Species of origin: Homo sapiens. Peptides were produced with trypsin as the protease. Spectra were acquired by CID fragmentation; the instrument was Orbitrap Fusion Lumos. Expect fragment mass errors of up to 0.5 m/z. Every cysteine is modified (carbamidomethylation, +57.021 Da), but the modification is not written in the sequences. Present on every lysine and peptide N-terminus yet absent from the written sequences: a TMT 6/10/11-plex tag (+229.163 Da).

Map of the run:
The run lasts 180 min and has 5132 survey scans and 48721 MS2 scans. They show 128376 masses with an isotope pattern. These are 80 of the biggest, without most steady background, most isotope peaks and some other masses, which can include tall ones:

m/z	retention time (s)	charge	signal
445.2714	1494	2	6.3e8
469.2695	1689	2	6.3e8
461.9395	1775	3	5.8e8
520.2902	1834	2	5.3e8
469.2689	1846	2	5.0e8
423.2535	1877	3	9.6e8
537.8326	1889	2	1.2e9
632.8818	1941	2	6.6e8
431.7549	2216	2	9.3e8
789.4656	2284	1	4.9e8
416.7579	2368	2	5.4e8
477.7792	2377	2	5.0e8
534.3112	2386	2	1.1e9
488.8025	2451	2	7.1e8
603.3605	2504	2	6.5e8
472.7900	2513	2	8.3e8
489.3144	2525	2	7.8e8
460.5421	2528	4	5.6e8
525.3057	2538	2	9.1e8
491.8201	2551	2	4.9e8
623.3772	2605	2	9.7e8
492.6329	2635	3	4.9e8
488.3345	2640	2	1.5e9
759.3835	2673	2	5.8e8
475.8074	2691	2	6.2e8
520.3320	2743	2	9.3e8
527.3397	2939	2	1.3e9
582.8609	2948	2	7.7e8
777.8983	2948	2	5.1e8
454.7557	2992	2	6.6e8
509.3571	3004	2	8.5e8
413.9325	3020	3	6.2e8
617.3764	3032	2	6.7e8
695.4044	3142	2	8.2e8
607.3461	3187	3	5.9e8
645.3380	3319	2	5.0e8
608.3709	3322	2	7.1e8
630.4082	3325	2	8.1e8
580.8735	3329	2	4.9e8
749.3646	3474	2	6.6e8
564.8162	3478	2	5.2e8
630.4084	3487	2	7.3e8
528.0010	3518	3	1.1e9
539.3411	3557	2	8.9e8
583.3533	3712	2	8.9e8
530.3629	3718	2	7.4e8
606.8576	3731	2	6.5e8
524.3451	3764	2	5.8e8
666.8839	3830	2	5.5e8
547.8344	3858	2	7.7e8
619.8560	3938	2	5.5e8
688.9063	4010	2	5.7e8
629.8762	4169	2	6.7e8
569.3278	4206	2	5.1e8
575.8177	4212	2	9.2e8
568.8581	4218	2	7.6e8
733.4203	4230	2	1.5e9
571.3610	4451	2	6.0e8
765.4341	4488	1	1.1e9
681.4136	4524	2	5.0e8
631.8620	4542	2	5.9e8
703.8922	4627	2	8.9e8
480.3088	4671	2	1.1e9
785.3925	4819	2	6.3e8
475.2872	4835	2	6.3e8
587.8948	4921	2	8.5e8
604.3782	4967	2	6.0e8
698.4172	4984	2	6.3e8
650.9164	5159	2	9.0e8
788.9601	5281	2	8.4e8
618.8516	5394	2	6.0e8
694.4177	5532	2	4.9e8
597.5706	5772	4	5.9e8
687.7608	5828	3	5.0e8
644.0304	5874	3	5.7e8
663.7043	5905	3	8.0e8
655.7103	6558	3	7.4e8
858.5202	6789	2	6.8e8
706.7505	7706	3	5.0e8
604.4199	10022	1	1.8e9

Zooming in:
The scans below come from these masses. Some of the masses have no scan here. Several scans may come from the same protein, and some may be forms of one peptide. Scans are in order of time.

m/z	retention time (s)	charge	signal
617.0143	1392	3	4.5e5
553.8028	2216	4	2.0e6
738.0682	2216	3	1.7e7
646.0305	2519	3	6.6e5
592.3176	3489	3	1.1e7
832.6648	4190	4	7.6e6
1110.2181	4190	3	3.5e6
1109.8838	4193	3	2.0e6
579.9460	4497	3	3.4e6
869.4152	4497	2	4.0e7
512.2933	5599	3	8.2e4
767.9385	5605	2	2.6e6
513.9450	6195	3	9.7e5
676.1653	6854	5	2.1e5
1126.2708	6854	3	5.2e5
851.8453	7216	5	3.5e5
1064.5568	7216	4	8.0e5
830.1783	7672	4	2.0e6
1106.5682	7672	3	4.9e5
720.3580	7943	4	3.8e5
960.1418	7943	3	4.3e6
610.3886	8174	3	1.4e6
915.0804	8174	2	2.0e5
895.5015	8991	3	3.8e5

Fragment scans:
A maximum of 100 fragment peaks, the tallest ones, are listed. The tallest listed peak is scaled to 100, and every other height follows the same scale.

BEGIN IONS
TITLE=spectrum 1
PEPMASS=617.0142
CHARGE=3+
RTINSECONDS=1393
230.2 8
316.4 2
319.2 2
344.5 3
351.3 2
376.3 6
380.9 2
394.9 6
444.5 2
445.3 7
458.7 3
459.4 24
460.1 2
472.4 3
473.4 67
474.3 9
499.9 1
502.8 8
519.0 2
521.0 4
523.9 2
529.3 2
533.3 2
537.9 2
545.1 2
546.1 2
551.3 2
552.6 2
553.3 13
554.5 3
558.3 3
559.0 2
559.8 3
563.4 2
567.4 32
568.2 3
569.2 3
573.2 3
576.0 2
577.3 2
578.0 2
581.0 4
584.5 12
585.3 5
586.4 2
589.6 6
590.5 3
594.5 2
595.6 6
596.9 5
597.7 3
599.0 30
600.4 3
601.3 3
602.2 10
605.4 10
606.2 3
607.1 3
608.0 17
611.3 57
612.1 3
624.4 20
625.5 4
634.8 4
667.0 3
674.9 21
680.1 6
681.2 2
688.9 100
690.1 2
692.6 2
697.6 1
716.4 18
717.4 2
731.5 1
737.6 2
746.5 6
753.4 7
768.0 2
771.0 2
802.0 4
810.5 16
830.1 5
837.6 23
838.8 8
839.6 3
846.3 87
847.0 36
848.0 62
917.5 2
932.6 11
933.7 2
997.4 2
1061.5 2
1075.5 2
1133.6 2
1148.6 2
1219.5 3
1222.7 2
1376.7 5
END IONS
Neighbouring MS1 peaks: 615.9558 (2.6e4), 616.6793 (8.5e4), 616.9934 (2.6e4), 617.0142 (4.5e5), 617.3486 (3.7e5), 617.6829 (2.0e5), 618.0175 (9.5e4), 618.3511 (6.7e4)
Interpretation: NKSESENEPK
Conf.: 99%
From: Cell division cycle-associated protein 2 (CDCA2, Q69YH5)
Marked peaks:
- y1, 376.3
- b4++, 459.4
- y2, 473.4
- y2 13C, 474.3
- b5++ or y9+++, 502.8
- b6++, 567.4
- y3-H2O, 584.5
- y3, 602.2
- precursor-H2O+++, 611.3
- b7++, 624.4
- b8++, 688.9
- y4, 716.4
- y4 13C, 717.4
- b9++, 737.6
- y9++, 753.4
- b4, 917.5
- y6, 932.6
- y6 13C, 933.7
- y7, 1061.5
- y8, 1148.6
- b8, 1376.7

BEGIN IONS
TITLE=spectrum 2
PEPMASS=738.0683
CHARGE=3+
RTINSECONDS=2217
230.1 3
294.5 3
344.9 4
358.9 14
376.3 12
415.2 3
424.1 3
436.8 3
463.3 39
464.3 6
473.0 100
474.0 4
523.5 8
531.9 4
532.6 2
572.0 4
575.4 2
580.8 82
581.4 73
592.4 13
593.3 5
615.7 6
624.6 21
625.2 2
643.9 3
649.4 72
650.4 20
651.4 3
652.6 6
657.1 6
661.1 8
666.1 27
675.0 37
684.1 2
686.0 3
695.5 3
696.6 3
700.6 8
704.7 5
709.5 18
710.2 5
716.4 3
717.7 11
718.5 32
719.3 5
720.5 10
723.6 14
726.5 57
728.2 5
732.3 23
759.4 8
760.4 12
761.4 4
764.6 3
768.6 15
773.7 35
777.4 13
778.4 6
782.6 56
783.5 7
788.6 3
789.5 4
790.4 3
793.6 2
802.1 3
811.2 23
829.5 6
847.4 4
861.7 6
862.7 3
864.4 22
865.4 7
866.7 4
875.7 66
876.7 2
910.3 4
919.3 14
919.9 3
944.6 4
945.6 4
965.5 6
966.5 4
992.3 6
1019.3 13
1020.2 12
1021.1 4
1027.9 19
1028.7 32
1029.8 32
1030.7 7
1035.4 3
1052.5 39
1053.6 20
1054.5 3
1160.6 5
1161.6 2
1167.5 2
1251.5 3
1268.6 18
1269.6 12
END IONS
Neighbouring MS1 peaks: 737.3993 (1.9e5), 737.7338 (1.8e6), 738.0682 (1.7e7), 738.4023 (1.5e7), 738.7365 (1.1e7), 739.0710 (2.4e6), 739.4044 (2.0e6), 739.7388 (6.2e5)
Interpretation: KEIDTDSTSQGESK
Conf.: 99%
From: E3 SUMO-protein ligase RanBP2 (RANBP2, P49792)
Marked peaks:
- b2++, 358.9
- y1, 376.3
- y2, 463.3
- y2 13C, 464.3
- b4++, 473.0
- b5++, 523.5
- b6++, 580.8
- y3, 592.4
- y3 13C, 593.3
- b7++, 624.6
- y4, 649.4
- y4 13C, 650.4
- b8-H2O++, 666.1
- b8++, 675.0
- b9-H2O++, 709.5
- b2, 716.4
- b9++, 718.5
- precursor-H2O+++, 732.3
- y5-H2O, 759.4
- y5-NH3, 760.4
- y5-NH3 13C, 761.4
- y5, 777.4
- y5 13C, 778.4
- b10++, 782.6
- b11++, 811.2
- b3, 829.5
- y6-NH3, 847.4
- y6, 864.4
- y6 13C, 865.4
- b12++, 875.7
- b13++, 919.3
- b4, 944.6
- y7, 965.5
- y7 13C, 966.5
- y8, 1052.5
- y8 13C, 1053.6
- b6, 1160.6
- b6 13C, 1161.6
- y9, 1167.5
- y10, 1268.6
- y10 13C, 1269.6

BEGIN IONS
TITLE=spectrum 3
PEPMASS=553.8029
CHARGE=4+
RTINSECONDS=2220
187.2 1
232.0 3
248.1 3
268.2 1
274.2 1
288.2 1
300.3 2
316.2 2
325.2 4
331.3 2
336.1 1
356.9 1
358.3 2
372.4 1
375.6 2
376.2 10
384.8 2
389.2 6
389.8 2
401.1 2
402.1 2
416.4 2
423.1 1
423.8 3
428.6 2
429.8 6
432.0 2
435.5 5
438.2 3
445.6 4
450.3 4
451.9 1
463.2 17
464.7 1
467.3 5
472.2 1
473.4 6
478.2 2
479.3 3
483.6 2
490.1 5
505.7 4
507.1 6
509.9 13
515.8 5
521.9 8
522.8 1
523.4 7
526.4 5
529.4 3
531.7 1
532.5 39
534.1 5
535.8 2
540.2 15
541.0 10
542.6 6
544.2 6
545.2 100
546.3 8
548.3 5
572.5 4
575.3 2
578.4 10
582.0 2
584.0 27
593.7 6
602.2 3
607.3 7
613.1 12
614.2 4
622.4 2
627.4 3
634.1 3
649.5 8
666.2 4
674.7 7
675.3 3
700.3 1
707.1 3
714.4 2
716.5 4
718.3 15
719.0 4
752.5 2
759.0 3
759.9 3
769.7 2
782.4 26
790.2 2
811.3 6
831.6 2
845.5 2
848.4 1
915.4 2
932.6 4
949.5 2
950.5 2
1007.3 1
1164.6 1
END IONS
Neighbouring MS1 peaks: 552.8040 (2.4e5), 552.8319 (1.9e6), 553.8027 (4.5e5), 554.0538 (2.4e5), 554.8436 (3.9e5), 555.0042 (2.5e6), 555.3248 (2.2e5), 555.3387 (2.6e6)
The same neutral mass as scan 2, in a different charge state and at about the same time. Shared peaks include scan 2's b2, b9++, b10++, y1, y2 and y4.
Interpretation: KEIDTDSTSQGESK
Conf.: 99%
From: E3 SUMO-protein ligase RanBP2 (RANBP2, P49792)
Marked peaks:
- y1, 376.2
- y2, 463.2
- y4, 649.5
- b2, 716.5
- b9++, 718.3
- b10++, 782.4

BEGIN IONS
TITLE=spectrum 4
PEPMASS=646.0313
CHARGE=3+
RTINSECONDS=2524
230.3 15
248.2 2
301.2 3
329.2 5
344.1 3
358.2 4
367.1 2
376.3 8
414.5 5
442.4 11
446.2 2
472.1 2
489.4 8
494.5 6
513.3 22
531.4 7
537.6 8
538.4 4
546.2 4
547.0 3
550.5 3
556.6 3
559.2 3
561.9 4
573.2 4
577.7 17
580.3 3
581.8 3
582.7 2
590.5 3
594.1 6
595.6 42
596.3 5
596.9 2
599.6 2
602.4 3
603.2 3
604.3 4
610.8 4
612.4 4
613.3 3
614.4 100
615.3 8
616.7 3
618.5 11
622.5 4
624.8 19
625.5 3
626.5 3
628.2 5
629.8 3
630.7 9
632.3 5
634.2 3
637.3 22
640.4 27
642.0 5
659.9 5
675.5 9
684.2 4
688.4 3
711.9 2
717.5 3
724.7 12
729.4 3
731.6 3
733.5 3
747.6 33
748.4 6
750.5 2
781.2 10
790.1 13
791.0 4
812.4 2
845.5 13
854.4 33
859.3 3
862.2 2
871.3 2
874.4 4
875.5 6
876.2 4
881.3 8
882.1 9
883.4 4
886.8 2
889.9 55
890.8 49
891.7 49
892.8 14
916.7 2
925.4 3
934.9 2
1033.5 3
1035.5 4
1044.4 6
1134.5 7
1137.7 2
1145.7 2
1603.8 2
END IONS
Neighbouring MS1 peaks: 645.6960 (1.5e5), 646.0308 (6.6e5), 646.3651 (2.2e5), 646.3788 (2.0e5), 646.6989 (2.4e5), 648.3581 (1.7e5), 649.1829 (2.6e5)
Interpretation: QNNMKDEEIK
Conf.: 99%
From: Isoform 3 of Kinesin-like protein KIF1B (KIF1B, O60333-3)
Marked peaks:
- b1, 358.2
- y1, 376.3
- y2, 489.4
- b6++, 595.6
- y3, 618.5
- precursor-H2O+++, 640.4
- b7++, 659.9
- b4, 717.5
- b8++, 724.7
- y4, 747.6
- b9++ or y9-H2O++, 781.2
- y9++, 790.1
- y5-NH3, 845.5

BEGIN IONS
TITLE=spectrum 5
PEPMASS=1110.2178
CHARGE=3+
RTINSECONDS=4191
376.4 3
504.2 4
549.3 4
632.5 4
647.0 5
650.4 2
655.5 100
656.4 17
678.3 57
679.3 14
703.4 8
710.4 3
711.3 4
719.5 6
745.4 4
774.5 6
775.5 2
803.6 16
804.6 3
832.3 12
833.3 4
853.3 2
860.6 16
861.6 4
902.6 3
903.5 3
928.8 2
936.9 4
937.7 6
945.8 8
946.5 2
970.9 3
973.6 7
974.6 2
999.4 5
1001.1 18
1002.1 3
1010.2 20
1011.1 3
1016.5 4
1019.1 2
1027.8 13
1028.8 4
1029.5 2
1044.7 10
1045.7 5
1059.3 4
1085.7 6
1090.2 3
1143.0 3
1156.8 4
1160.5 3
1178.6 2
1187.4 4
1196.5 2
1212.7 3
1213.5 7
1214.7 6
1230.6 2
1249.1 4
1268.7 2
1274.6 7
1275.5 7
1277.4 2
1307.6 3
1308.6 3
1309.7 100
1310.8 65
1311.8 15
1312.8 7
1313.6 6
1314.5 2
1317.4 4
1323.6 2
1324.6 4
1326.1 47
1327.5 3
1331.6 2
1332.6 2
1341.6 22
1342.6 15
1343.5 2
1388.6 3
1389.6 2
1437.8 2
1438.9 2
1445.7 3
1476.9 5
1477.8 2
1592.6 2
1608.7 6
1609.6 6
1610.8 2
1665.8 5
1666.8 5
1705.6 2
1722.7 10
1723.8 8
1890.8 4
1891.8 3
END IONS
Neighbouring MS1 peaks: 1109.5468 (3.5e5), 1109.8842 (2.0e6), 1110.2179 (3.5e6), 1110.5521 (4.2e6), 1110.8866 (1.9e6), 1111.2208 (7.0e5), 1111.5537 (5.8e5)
Interpretation: DFGEPGPSSGNGGGYGGPAQPPAAAQAAQQK picked at isotope +1
Conf.: 95%
From: Fos-related antigen 1 (FOSL1, P15407)
Marked peaks:
- y1, 376.4
- y2, 504.2
- b3, 549.3
- y3, 632.5
- a4, 650.4
- y11++, 655.5
- b4, 678.3
- b4 13C, 679.3
- y4, 703.4
- y5, 774.5
- y14++, 803.6
- y15++ or b6, 832.3
- y16++, 860.6
- y6, 902.6
- y7, 973.6
- y7 13C, 974.6
- b20-H2O++, 1001.1
- b20++, 1010.2
- b8, 1016.5
- y20++, 1027.8
- y8, 1044.7
- y8 13C, 1045.7
- y23++, 1156.8
- b10, 1160.5
- y10, 1212.7
- b25++, 1213.5
- b11, 1274.6
- b11 13C, 1275.5
- y11, 1309.7
- y11 13C, 1310.8
- y27++, 1326.1
- b12, 1331.6
- b13, 1388.6
- b13 13C, 1389.6
- y12, 1437.8
- y12 13C, 1438.9
- b14, 1445.7
- b15, 1608.7
- b15 13C, 1609.6
- b16, 1665.8
- b16 13C, 1666.8
- b17, 1722.7
- b17 13C, 1723.8
- b19, 1890.8
- b19 13C, 1891.8

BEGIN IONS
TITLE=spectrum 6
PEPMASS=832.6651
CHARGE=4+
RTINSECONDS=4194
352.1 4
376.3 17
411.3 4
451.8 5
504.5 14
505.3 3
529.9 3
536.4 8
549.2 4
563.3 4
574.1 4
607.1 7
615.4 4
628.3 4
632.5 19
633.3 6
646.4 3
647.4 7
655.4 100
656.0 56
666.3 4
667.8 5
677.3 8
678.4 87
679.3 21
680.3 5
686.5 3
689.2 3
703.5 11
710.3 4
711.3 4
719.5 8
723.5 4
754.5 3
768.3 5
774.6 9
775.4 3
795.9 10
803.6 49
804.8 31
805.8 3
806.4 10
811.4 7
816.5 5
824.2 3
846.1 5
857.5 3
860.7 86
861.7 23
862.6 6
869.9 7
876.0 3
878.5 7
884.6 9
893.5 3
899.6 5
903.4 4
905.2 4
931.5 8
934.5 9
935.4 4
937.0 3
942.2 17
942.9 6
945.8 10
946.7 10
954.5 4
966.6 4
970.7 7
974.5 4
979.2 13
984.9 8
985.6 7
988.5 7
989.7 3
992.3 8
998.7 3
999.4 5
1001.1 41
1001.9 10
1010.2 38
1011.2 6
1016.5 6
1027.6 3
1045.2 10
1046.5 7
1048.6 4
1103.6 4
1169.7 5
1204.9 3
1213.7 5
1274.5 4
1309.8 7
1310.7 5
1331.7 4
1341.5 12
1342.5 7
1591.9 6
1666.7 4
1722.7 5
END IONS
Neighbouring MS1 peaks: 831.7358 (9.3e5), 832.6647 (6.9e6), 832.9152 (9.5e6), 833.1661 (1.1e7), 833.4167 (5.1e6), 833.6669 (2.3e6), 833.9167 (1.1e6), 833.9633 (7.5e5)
Interpretation: DFGEPGPSSGNGGGYGGPAQPPAAAQAAQQK
Conf.: 99%
From: Fos-related antigen 1 (FOSL1, P15407)
Marked peaks:
- y1, 376.3
- y6++, 451.8
- y2, 504.5
- y2 13C, 505.3
- y3, 632.5
- y3 13C, 633.3
- y11++, 655.4
- b4, 678.4
- b4 13C, 679.3
- y4, 703.5
- y5, 774.6
- b15-H2O++, 795.9
- y14++, 803.6
- y16++, 860.7
- y6-H2O, 884.6
- y17++, 942.2
- b19++, 945.8
- y18++, 970.7
- b20-H2O++, 1001.1
- b20++, 1010.2
- b8, 1016.5
- b9, 1103.6
- b25++, 1213.7
- y11, 1309.8
- y11 13C, 1310.7
- b12, 1331.7
- b17, 1722.7

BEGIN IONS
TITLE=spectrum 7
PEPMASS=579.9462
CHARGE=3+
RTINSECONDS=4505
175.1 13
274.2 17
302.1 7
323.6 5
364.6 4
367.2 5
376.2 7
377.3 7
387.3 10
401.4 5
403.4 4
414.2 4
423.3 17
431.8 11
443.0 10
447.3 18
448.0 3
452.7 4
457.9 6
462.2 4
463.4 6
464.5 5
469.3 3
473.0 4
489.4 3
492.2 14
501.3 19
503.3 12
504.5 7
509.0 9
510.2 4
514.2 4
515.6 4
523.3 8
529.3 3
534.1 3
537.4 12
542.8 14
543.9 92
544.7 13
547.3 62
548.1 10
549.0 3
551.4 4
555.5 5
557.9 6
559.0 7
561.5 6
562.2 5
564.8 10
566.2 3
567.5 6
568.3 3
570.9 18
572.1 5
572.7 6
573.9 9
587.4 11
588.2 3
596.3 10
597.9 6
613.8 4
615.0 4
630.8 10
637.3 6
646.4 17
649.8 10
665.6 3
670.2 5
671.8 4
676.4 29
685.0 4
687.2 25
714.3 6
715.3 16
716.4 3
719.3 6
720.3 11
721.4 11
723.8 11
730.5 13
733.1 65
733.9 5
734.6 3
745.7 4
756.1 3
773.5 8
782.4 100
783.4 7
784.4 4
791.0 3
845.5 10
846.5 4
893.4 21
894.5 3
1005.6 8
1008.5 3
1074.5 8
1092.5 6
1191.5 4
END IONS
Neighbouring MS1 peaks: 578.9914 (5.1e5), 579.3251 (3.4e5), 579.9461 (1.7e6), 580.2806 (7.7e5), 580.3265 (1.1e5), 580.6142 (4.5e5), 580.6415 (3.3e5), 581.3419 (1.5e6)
Interpretation: EGQWDCSVCLVR
Conf.: 99%
From: E3 SUMO-protein ligase RanBP2 (RANBP2, P49792)
Marked peaks:
- y1, 175.1
- y2, 274.2
- y6++, 367.2
- y3, 387.3
- y7++, 447.3
- b6++, 503.3
- y4, 547.3
- y4 13C, 548.1
- b8-H2O++, 587.4
- b8++, 596.3
- y9++, 597.9
- y5, 646.4
- b9++, 676.4
- b10-H2O++, 723.8
- b4, 730.5
- b10++, 733.1
- b11-H2O++, 773.5
- b11++, 782.4
- b5, 845.5
- b5 13C, 846.5
- y7, 893.4
- y7 13C, 894.5
- b6, 1005.6
- y8, 1008.5
- b7-H2O, 1074.5
- b7, 1092.5
- b8, 1191.5

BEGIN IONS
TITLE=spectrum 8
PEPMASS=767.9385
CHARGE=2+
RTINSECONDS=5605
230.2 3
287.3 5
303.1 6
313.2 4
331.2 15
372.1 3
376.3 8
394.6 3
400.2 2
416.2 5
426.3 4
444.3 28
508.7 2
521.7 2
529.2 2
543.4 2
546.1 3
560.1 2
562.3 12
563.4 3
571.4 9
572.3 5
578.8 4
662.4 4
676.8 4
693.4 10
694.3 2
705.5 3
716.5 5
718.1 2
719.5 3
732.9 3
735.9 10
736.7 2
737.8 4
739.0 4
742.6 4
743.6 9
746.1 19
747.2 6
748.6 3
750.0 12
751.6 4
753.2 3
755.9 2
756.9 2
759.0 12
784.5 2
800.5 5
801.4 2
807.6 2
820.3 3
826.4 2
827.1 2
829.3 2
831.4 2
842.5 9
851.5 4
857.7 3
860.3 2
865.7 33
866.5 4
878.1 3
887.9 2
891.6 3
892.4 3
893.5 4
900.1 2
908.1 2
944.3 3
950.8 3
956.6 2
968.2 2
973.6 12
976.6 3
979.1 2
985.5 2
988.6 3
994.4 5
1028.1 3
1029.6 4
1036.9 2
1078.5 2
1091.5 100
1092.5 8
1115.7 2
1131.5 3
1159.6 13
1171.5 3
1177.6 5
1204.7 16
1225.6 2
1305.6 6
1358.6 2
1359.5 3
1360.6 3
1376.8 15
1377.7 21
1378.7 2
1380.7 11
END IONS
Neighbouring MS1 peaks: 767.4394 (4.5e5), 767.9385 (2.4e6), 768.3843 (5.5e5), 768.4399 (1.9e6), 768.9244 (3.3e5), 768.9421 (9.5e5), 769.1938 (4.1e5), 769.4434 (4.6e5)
Interpretation: TLPTEAMWK
Conf.: 99%
From: U3 small nucleolar RNA-associated protein 6 homolog (UTP6, Q9NYH9)
Marked peaks:
- b1, 331.2
- y1, 376.3
- b2-H2O, 426.3
- b2, 444.3
- y2, 562.3
- y2 13C, 563.4
- y3, 693.4
- y3 13C, 694.3
- precursor-H2O++, 759.0
- b6, 842.5
- y5, 893.5
- b7, 973.6
- y6-H2O, 976.6
- y7, 1091.5
- y7 13C, 1092.5
- b8, 1159.6
- y8, 1204.7

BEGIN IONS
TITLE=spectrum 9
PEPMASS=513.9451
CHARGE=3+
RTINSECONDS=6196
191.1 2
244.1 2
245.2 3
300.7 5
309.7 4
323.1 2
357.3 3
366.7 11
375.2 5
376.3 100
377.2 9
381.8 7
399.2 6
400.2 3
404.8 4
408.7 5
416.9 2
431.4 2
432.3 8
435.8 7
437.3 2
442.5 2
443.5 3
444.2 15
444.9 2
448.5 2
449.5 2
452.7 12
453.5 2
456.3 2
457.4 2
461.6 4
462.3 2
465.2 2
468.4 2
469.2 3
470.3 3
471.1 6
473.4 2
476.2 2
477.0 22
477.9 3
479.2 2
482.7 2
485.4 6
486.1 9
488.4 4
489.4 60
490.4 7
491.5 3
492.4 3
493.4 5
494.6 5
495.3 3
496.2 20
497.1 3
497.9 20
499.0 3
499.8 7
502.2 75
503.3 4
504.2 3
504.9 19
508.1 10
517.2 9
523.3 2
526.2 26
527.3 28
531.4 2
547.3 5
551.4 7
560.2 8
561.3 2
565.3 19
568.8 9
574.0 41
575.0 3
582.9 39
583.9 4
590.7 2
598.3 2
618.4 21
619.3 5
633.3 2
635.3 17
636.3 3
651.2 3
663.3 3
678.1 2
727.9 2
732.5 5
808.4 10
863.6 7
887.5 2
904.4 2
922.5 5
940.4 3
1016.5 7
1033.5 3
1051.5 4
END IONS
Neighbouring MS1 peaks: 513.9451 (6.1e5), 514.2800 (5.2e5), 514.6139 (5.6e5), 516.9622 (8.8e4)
Interpretation: DSGTM(ox)WQLK
Conf.: 55%
Not ruled out: something unlisted (45%)
From: U3 small nucleolar RNA-associated protein 6 homolog (UTP6, Q9NYH9), if the peptide is right
Marked peaks:
- y1, 376.3
- y1 13C, 377.2
- b2, 432.3
- y2 or b3, 489.4
- precursor-H2O+++, 508.1
- b7-H2O++ or y6-H2O++, 517.2
- b7++ or y6++, 526.2
- b8-H2O++, 574.0
- b8++, 582.9

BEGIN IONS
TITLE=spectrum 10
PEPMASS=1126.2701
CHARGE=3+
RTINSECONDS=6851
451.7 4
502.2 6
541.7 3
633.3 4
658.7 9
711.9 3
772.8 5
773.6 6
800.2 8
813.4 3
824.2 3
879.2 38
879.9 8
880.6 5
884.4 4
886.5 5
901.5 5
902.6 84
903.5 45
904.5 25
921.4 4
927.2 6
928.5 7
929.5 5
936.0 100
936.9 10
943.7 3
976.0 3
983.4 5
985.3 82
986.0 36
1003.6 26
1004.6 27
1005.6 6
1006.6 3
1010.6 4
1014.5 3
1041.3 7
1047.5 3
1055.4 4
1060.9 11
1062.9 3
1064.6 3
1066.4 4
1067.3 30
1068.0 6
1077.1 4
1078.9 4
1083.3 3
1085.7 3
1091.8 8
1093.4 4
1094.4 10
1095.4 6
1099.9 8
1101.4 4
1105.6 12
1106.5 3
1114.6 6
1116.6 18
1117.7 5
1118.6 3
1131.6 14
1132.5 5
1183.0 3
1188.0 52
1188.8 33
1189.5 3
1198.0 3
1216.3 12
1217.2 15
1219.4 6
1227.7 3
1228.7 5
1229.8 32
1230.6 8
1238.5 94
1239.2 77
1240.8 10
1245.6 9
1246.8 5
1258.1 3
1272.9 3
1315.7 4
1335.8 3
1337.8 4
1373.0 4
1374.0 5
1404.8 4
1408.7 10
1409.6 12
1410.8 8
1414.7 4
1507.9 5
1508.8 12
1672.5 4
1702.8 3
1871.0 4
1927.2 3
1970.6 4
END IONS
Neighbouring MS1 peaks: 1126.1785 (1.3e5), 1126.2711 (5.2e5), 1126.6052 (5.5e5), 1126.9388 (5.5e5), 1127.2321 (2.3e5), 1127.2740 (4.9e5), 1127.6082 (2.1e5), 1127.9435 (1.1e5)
Interpretation: KPEDSPSDDDVLIVYELTPTAEQK
Conf.: 90%
From: E3 SUMO-protein ligase RanBP2 (RANBP2, P49792)
Marked peaks:
- y3, 633.3
- b3, 813.4
- b12++, 879.2
- y6, 902.6
- y6 13C, 903.5
- b4, 928.5
- b4 13C, 929.5
- b14++, 985.3
- y7, 1003.6
- b6-H2O, 1094.4
- b6-H2O 13C, 1095.4
- y8, 1116.6
- y8 13C, 1117.7
- b17++, 1188.0
- y20-H2O++, 1216.3
- y9-H2O, 1227.7
- y9-NH3, 1228.7
- b18++, 1238.5
- y9, 1245.6
- b21++, 1373.0
- y10, 1408.7
- y11, 1507.9

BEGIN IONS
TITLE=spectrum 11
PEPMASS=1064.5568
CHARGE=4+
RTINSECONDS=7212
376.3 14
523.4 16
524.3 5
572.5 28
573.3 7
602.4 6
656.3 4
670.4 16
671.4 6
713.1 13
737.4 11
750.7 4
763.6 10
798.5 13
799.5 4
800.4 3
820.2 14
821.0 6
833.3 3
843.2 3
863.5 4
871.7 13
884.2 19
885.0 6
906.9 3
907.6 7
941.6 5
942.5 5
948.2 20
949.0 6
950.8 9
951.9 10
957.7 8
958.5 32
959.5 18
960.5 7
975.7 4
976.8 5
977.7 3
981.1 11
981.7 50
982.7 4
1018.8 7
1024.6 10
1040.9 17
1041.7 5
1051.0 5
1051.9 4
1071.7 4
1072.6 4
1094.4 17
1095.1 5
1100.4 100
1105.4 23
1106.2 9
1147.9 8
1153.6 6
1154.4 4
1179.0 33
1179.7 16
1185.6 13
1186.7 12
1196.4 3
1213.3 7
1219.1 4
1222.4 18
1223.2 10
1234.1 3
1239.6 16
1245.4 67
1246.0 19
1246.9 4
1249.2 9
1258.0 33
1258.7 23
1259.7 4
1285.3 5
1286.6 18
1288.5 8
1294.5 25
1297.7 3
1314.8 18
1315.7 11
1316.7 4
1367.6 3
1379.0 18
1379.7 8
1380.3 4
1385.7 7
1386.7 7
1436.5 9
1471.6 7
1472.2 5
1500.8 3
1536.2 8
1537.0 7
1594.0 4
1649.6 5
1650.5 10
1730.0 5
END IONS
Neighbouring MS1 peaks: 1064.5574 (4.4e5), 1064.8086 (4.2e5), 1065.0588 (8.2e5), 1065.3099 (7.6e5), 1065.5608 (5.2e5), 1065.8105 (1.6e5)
Interpretation: VASDSPKPALTLQQGQEFSAGGQNAENLCQFFK
Conf.: 99%
From: Cell division cycle-associated protein 2 (CDCA2, Q69YH5)
Marked peaks:
- y1, 376.3
- y2, 523.4
- y2 13C, 524.3
- b7++, 572.5
- b4, 602.4
- y3, 670.4
- b10++, 713.1
- b11++, 763.6
- y4, 798.5
- y4 13C, 799.5
- b12++, 820.2
- y13++, 871.7
- b13++, 884.2
- b14++, 948.2
- y5, 958.5
- y5 13C, 959.5
- b15++, 976.8
- b16++, 1040.9
- y6, 1071.7
- b17++, 1105.4
- b18++, 1179.0
- y7, 1185.6
- b19++, 1222.4
- y20++, 1245.4
- b20++, 1258.0
- y8-NH3, 1297.7
- b22++ or y8, 1314.8
- b23++, 1379.0
- y9, 1385.7
- y9 13C, 1386.7
- b28++, 1649.6

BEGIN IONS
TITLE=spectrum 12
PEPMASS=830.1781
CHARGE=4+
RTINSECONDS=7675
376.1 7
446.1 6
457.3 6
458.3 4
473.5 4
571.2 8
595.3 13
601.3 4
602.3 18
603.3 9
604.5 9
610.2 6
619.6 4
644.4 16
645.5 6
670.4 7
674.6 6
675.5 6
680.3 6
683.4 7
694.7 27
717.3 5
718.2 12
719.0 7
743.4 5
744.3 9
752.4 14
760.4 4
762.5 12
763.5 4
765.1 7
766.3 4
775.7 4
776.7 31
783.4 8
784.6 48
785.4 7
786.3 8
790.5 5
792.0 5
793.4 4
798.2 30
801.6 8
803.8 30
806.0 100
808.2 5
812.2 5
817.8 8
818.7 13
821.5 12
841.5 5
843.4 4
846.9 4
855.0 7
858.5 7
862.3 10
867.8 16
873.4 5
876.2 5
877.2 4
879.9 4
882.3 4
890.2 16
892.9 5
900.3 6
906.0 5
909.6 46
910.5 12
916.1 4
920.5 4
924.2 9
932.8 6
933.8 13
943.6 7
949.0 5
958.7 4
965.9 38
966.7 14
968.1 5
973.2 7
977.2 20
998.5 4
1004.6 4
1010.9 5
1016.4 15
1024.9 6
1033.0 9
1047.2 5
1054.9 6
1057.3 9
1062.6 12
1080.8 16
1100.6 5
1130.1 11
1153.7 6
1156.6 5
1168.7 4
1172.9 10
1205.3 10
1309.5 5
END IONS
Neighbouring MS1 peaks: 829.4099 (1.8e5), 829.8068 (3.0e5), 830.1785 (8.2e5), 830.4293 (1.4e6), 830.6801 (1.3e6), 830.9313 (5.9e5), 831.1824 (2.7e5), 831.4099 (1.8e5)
Interpretation: NLFASFPTEESSINYTFKT(ph)PEK
Conf.: 98%
From: E3 SUMO-protein ligase RanBP2 (RANBP2, P49792)
Marked peaks:
- b2, 457.3
- y3, 602.3
- y3 13C, 603.3
- y6++, 644.4
- y13+++ or y7++, 694.7
- b11-H2O++, 718.2
- b5, 762.5
- b5 13C, 763.5
- y8++, 776.7
- y4, 783.4
- y9-H3PO4++, 784.6
- y16+++, 803.8
- precursor-H3PO4++++, 806.0
- y10++, 890.2
- b6, 909.6
- b6 13C, 910.5
- y11++, 933.8
- b15++, 965.9
- y12++, 977.2
- b16++, 1016.4
- y14-H3PO4++, 1057.3
- b17-H2O++, 1080.8
- y16++, 1205.3

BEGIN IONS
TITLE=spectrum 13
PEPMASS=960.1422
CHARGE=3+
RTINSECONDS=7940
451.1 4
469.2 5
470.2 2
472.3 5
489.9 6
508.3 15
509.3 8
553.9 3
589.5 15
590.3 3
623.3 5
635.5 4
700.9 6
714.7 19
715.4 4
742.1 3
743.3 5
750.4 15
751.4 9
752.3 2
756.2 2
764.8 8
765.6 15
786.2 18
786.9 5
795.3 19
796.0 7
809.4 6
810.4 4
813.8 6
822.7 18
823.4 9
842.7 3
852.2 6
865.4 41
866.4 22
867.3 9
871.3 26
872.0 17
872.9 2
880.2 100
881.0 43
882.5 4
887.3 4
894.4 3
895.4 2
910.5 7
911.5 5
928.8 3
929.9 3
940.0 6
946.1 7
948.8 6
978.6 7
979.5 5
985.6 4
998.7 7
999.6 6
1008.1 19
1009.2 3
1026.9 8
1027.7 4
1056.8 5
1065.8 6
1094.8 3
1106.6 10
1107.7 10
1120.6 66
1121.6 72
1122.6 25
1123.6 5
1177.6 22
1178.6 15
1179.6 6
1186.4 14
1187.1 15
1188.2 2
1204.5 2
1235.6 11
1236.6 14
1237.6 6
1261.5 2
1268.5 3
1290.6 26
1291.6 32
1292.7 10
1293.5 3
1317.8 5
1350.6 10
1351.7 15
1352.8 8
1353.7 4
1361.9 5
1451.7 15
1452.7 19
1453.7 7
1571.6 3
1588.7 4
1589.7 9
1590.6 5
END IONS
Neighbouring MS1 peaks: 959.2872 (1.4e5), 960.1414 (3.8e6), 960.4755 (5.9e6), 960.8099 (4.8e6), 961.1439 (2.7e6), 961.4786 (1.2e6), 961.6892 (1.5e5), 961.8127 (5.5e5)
Interpretation: EIYDDLQALHTDDPLTWDYVAR
Conf.: 99%
From: U3 small nucleolar RNA-associated protein 6 homolog (UTP6, Q9NYH9)
Marked peaks:
- b2, 472.3
- y4, 508.3
- b8++, 589.5
- y5, 623.3
- b3, 635.5
- b10++, 714.7
- b4, 750.4
- b4 13C, 751.4
- b11++, 764.8
- y13++, 795.3
- y6, 809.4
- y6 13C, 810.4
- b12++, 822.7
- b5, 865.4
- b5 13C, 866.4
- b13++, 880.2
- y7, 910.5
- y7 13C, 911.5
- b6, 978.6
- b6 13C, 979.5
- b7, 1106.6
- y9, 1120.6
- b8, 1177.6
- b8 13C, 1178.6
- b18++, 1186.4
- y10, 1235.6
- b9, 1290.6
- y11, 1350.6
- y12, 1451.7
- y13, 1588.7

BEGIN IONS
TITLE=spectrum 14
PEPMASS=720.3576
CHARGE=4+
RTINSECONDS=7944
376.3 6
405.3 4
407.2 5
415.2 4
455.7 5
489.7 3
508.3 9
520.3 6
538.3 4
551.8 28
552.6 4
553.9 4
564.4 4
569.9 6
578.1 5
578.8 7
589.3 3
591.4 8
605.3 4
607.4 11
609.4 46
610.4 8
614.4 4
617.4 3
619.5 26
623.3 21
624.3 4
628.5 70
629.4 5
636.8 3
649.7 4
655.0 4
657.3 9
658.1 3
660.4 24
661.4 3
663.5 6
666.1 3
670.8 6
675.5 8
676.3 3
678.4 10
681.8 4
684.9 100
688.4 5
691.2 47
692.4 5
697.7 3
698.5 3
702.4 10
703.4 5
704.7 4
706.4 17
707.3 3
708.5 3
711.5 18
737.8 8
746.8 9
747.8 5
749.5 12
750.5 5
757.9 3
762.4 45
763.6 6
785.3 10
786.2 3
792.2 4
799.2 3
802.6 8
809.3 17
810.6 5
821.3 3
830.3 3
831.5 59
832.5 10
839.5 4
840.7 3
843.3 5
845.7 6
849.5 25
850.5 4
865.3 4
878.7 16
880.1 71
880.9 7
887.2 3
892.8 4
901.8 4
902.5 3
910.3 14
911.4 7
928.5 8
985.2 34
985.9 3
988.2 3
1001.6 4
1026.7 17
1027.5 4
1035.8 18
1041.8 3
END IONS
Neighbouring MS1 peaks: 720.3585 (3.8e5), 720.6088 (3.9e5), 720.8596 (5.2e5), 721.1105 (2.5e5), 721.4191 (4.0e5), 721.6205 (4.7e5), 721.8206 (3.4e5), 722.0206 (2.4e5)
Same neutral mass as scan 13, at another charge and at about the same time. Recurring here: scan 13's b5, b13++, y4, y5, y6 and y7.
Interpretation: EIYDDLQALHTDDPLTWDYVAR
Conf.: 99%
From: U3 small nucleolar RNA-associated protein 6 homolog (UTP6, Q9NYH9)
Marked peaks:
- y4, 508.3
- a3, 607.4
- y5, 623.3
- y5 13C, 624.3
- y6, 809.3
- b5, 865.3
- b13++, 880.1
- y7, 910.3
- y7 13C, 911.4
- b14++, 928.5
- b15++, 985.2
- b16-H2O++, 1026.7
- b16++, 1035.8

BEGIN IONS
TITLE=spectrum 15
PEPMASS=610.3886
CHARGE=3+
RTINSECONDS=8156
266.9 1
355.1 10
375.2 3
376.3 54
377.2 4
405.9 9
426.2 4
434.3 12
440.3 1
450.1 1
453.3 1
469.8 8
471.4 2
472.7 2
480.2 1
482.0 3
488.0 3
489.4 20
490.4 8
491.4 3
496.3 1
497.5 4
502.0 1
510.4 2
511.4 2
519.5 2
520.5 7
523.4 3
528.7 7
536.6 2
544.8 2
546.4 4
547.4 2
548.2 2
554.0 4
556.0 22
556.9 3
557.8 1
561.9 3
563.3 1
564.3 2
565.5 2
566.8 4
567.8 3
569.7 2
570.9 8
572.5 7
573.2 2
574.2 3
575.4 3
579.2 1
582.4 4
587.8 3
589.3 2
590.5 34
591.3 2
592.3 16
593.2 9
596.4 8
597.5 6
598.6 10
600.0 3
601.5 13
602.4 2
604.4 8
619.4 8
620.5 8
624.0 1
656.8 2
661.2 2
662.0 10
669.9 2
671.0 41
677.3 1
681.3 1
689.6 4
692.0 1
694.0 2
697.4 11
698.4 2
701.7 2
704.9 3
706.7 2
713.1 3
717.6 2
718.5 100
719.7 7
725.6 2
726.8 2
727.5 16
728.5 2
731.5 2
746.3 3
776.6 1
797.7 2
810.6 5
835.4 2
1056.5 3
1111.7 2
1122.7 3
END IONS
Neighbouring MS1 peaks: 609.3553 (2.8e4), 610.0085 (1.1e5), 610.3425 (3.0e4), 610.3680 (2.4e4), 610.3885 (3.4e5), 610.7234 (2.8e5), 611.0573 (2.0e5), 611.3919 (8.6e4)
Interpretation: ALLAVIGADSVTLK
Conf.: 99%
From: U3 small nucleolar RNA-associated protein 6 homolog (UTP6, Q9NYH9)
Marked peaks:
- y1, 376.3
- y1 13C, 377.2
- b6++, 405.9
- b7++, 434.3
- b8++, 469.8
- y7++, 482.0
- y2, 489.4
- y2 13C, 490.4
- y9++, 566.8
- b10++, 570.9
- y3-H2O, 572.5
- y3, 590.5
- b4, 598.6
- b12-H2O++, 662.0
- b12++, 671.0
- y4, 689.6
- b5, 697.4
- b5 13C, 698.4
- b13-H2O++, 718.5
- b13++, 727.5
- b6, 810.6
- b10-H2O, 1122.7

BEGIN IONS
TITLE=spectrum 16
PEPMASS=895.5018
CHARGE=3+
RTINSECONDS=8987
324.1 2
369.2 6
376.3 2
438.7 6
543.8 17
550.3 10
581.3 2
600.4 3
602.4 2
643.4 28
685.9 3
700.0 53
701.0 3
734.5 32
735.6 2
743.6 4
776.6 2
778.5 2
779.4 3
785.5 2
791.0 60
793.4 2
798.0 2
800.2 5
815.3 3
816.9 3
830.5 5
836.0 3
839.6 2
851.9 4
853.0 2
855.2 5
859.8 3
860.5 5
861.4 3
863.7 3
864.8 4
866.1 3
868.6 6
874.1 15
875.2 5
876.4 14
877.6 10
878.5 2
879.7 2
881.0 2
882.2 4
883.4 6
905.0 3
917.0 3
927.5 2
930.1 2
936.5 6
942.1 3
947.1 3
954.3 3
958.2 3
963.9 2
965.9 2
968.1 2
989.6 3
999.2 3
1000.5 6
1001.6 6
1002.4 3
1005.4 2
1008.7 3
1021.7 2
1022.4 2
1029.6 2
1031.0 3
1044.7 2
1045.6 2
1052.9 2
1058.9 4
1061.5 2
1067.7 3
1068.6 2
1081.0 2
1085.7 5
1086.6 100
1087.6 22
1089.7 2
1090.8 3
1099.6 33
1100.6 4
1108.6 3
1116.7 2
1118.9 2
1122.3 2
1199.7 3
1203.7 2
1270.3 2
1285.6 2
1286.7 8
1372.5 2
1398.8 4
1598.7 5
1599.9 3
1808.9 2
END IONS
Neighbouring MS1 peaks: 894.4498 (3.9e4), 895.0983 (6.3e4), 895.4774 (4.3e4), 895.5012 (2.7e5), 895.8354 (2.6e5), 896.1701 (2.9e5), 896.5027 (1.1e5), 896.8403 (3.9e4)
Interpretation: DLENEGLVWISLPLPSTSQK
Conf.: 99%
From: Cell division cycle-associated protein 2 (CDCA2, Q69YH5)
Marked peaks:
- y1, 376.3
- y6++, 438.7
- y8++, 543.8
- b8++, 550.3
- b9++, 643.4
- b10++, 700.0
- b11-H2O++, 734.5
- y5, 779.4
- b12-H2O++, 791.0
- y12++, 793.4
- b5, 830.5
- y6, 876.4
- y6 13C, 877.6
- b14++, 905.0
- y7, 989.6
- b7, 1000.5
- y8, 1086.6
- y8 13C, 1087.6
- b8, 1099.6
- b8 13C, 1100.6
- y9, 1199.7
- b9, 1285.6
- y10, 1286.7
- b10, 1398.8
- b12, 1598.7
- b12 13C, 1599.9
- b14, 1808.9

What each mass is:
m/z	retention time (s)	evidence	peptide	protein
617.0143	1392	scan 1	NKSESENEPK	CDCA2
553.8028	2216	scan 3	KEIDTDSTSQGESK	RANBP2
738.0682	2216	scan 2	KEIDTDSTSQGESK	RANBP2
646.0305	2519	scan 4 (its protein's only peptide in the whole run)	QNNMKDEEIK	KIF1B (rests on one peptide)
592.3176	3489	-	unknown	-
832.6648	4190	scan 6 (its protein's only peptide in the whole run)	DFGEPGPSSGNGGGYGGPAQPPAAAQAAQQK	FOSL1 (rests on one peptide)
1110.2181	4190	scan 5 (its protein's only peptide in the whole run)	DFGEPGPSSGNGGGYGGPAQPPAAAQAAQQK picked at isotope +1	FOSL1 (rests on one peptide)
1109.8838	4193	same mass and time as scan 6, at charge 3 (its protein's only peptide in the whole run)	DFGEPGPSSGNGGGYGGPAQPPAAAQAAQQK	FOSL1 (rests on one peptide)
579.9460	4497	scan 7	EGQWDCSVCLVR	RANBP2
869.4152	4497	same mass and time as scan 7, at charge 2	EGQWDCSVCLVR	RANBP2
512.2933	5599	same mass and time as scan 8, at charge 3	TLPTEAMWK	UTP6
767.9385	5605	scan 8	TLPTEAMWK	UTP6
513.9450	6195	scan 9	DSGTM(ox)WQLK (uncertain)	UTP6, if the peptide is right
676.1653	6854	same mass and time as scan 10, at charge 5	KPEDSPSDDDVLIVYELTPTAEQK	RANBP2
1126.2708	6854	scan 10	KPEDSPSDDDVLIVYELTPTAEQK	RANBP2
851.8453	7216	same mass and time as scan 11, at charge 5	VASDSPKPALTLQQGQEFSAGGQNAENLCQFFK	CDCA2
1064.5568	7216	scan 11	VASDSPKPALTLQQGQEFSAGGQNAENLCQFFK	CDCA2
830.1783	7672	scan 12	NLFASFPTEESSINYTFKT(ph)PEK	RANBP2
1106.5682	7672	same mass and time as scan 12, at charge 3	NLFASFPTEESSINYTFKT(ph)PEK	RANBP2
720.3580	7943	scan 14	EIYDDLQALHTDDPLTWDYVAR	UTP6
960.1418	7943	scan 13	EIYDDLQALHTDDPLTWDYVAR	UTP6
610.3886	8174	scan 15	ALLAVIGADSVTLK	UTP6
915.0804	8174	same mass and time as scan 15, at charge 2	ALLAVIGADSVTLK	UTP6
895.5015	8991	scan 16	DLENEGLVWISLPLPSTSQK	CDCA2

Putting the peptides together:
- Scans 1, 11 and 16: 3 peptides of Cell division cycle-associated protein 2 (CDCA2, Q69YH5). These scans cover residues 696-705, 722-754 and 899-918 of its 1023 residues.
- Scans 2, 3, 7, 10 and 12: 4 peptides of E3 SUMO-protein ligase RanBP2 (RANBP2, P49792). These scans cover residues 1607-1618, 2595-2616, 2622-2645 and 2823-2836 of its 3224 residues.
- Scans 8, 13, 14 and 15: 3 peptides of U3 small nucleolar RNA-associated protein 6 homolog (UTP6, Q9NYH9). These scans cover residues 258-279, 319-327 and 464-477 of its 597 residues. Scan 9 may belong here too.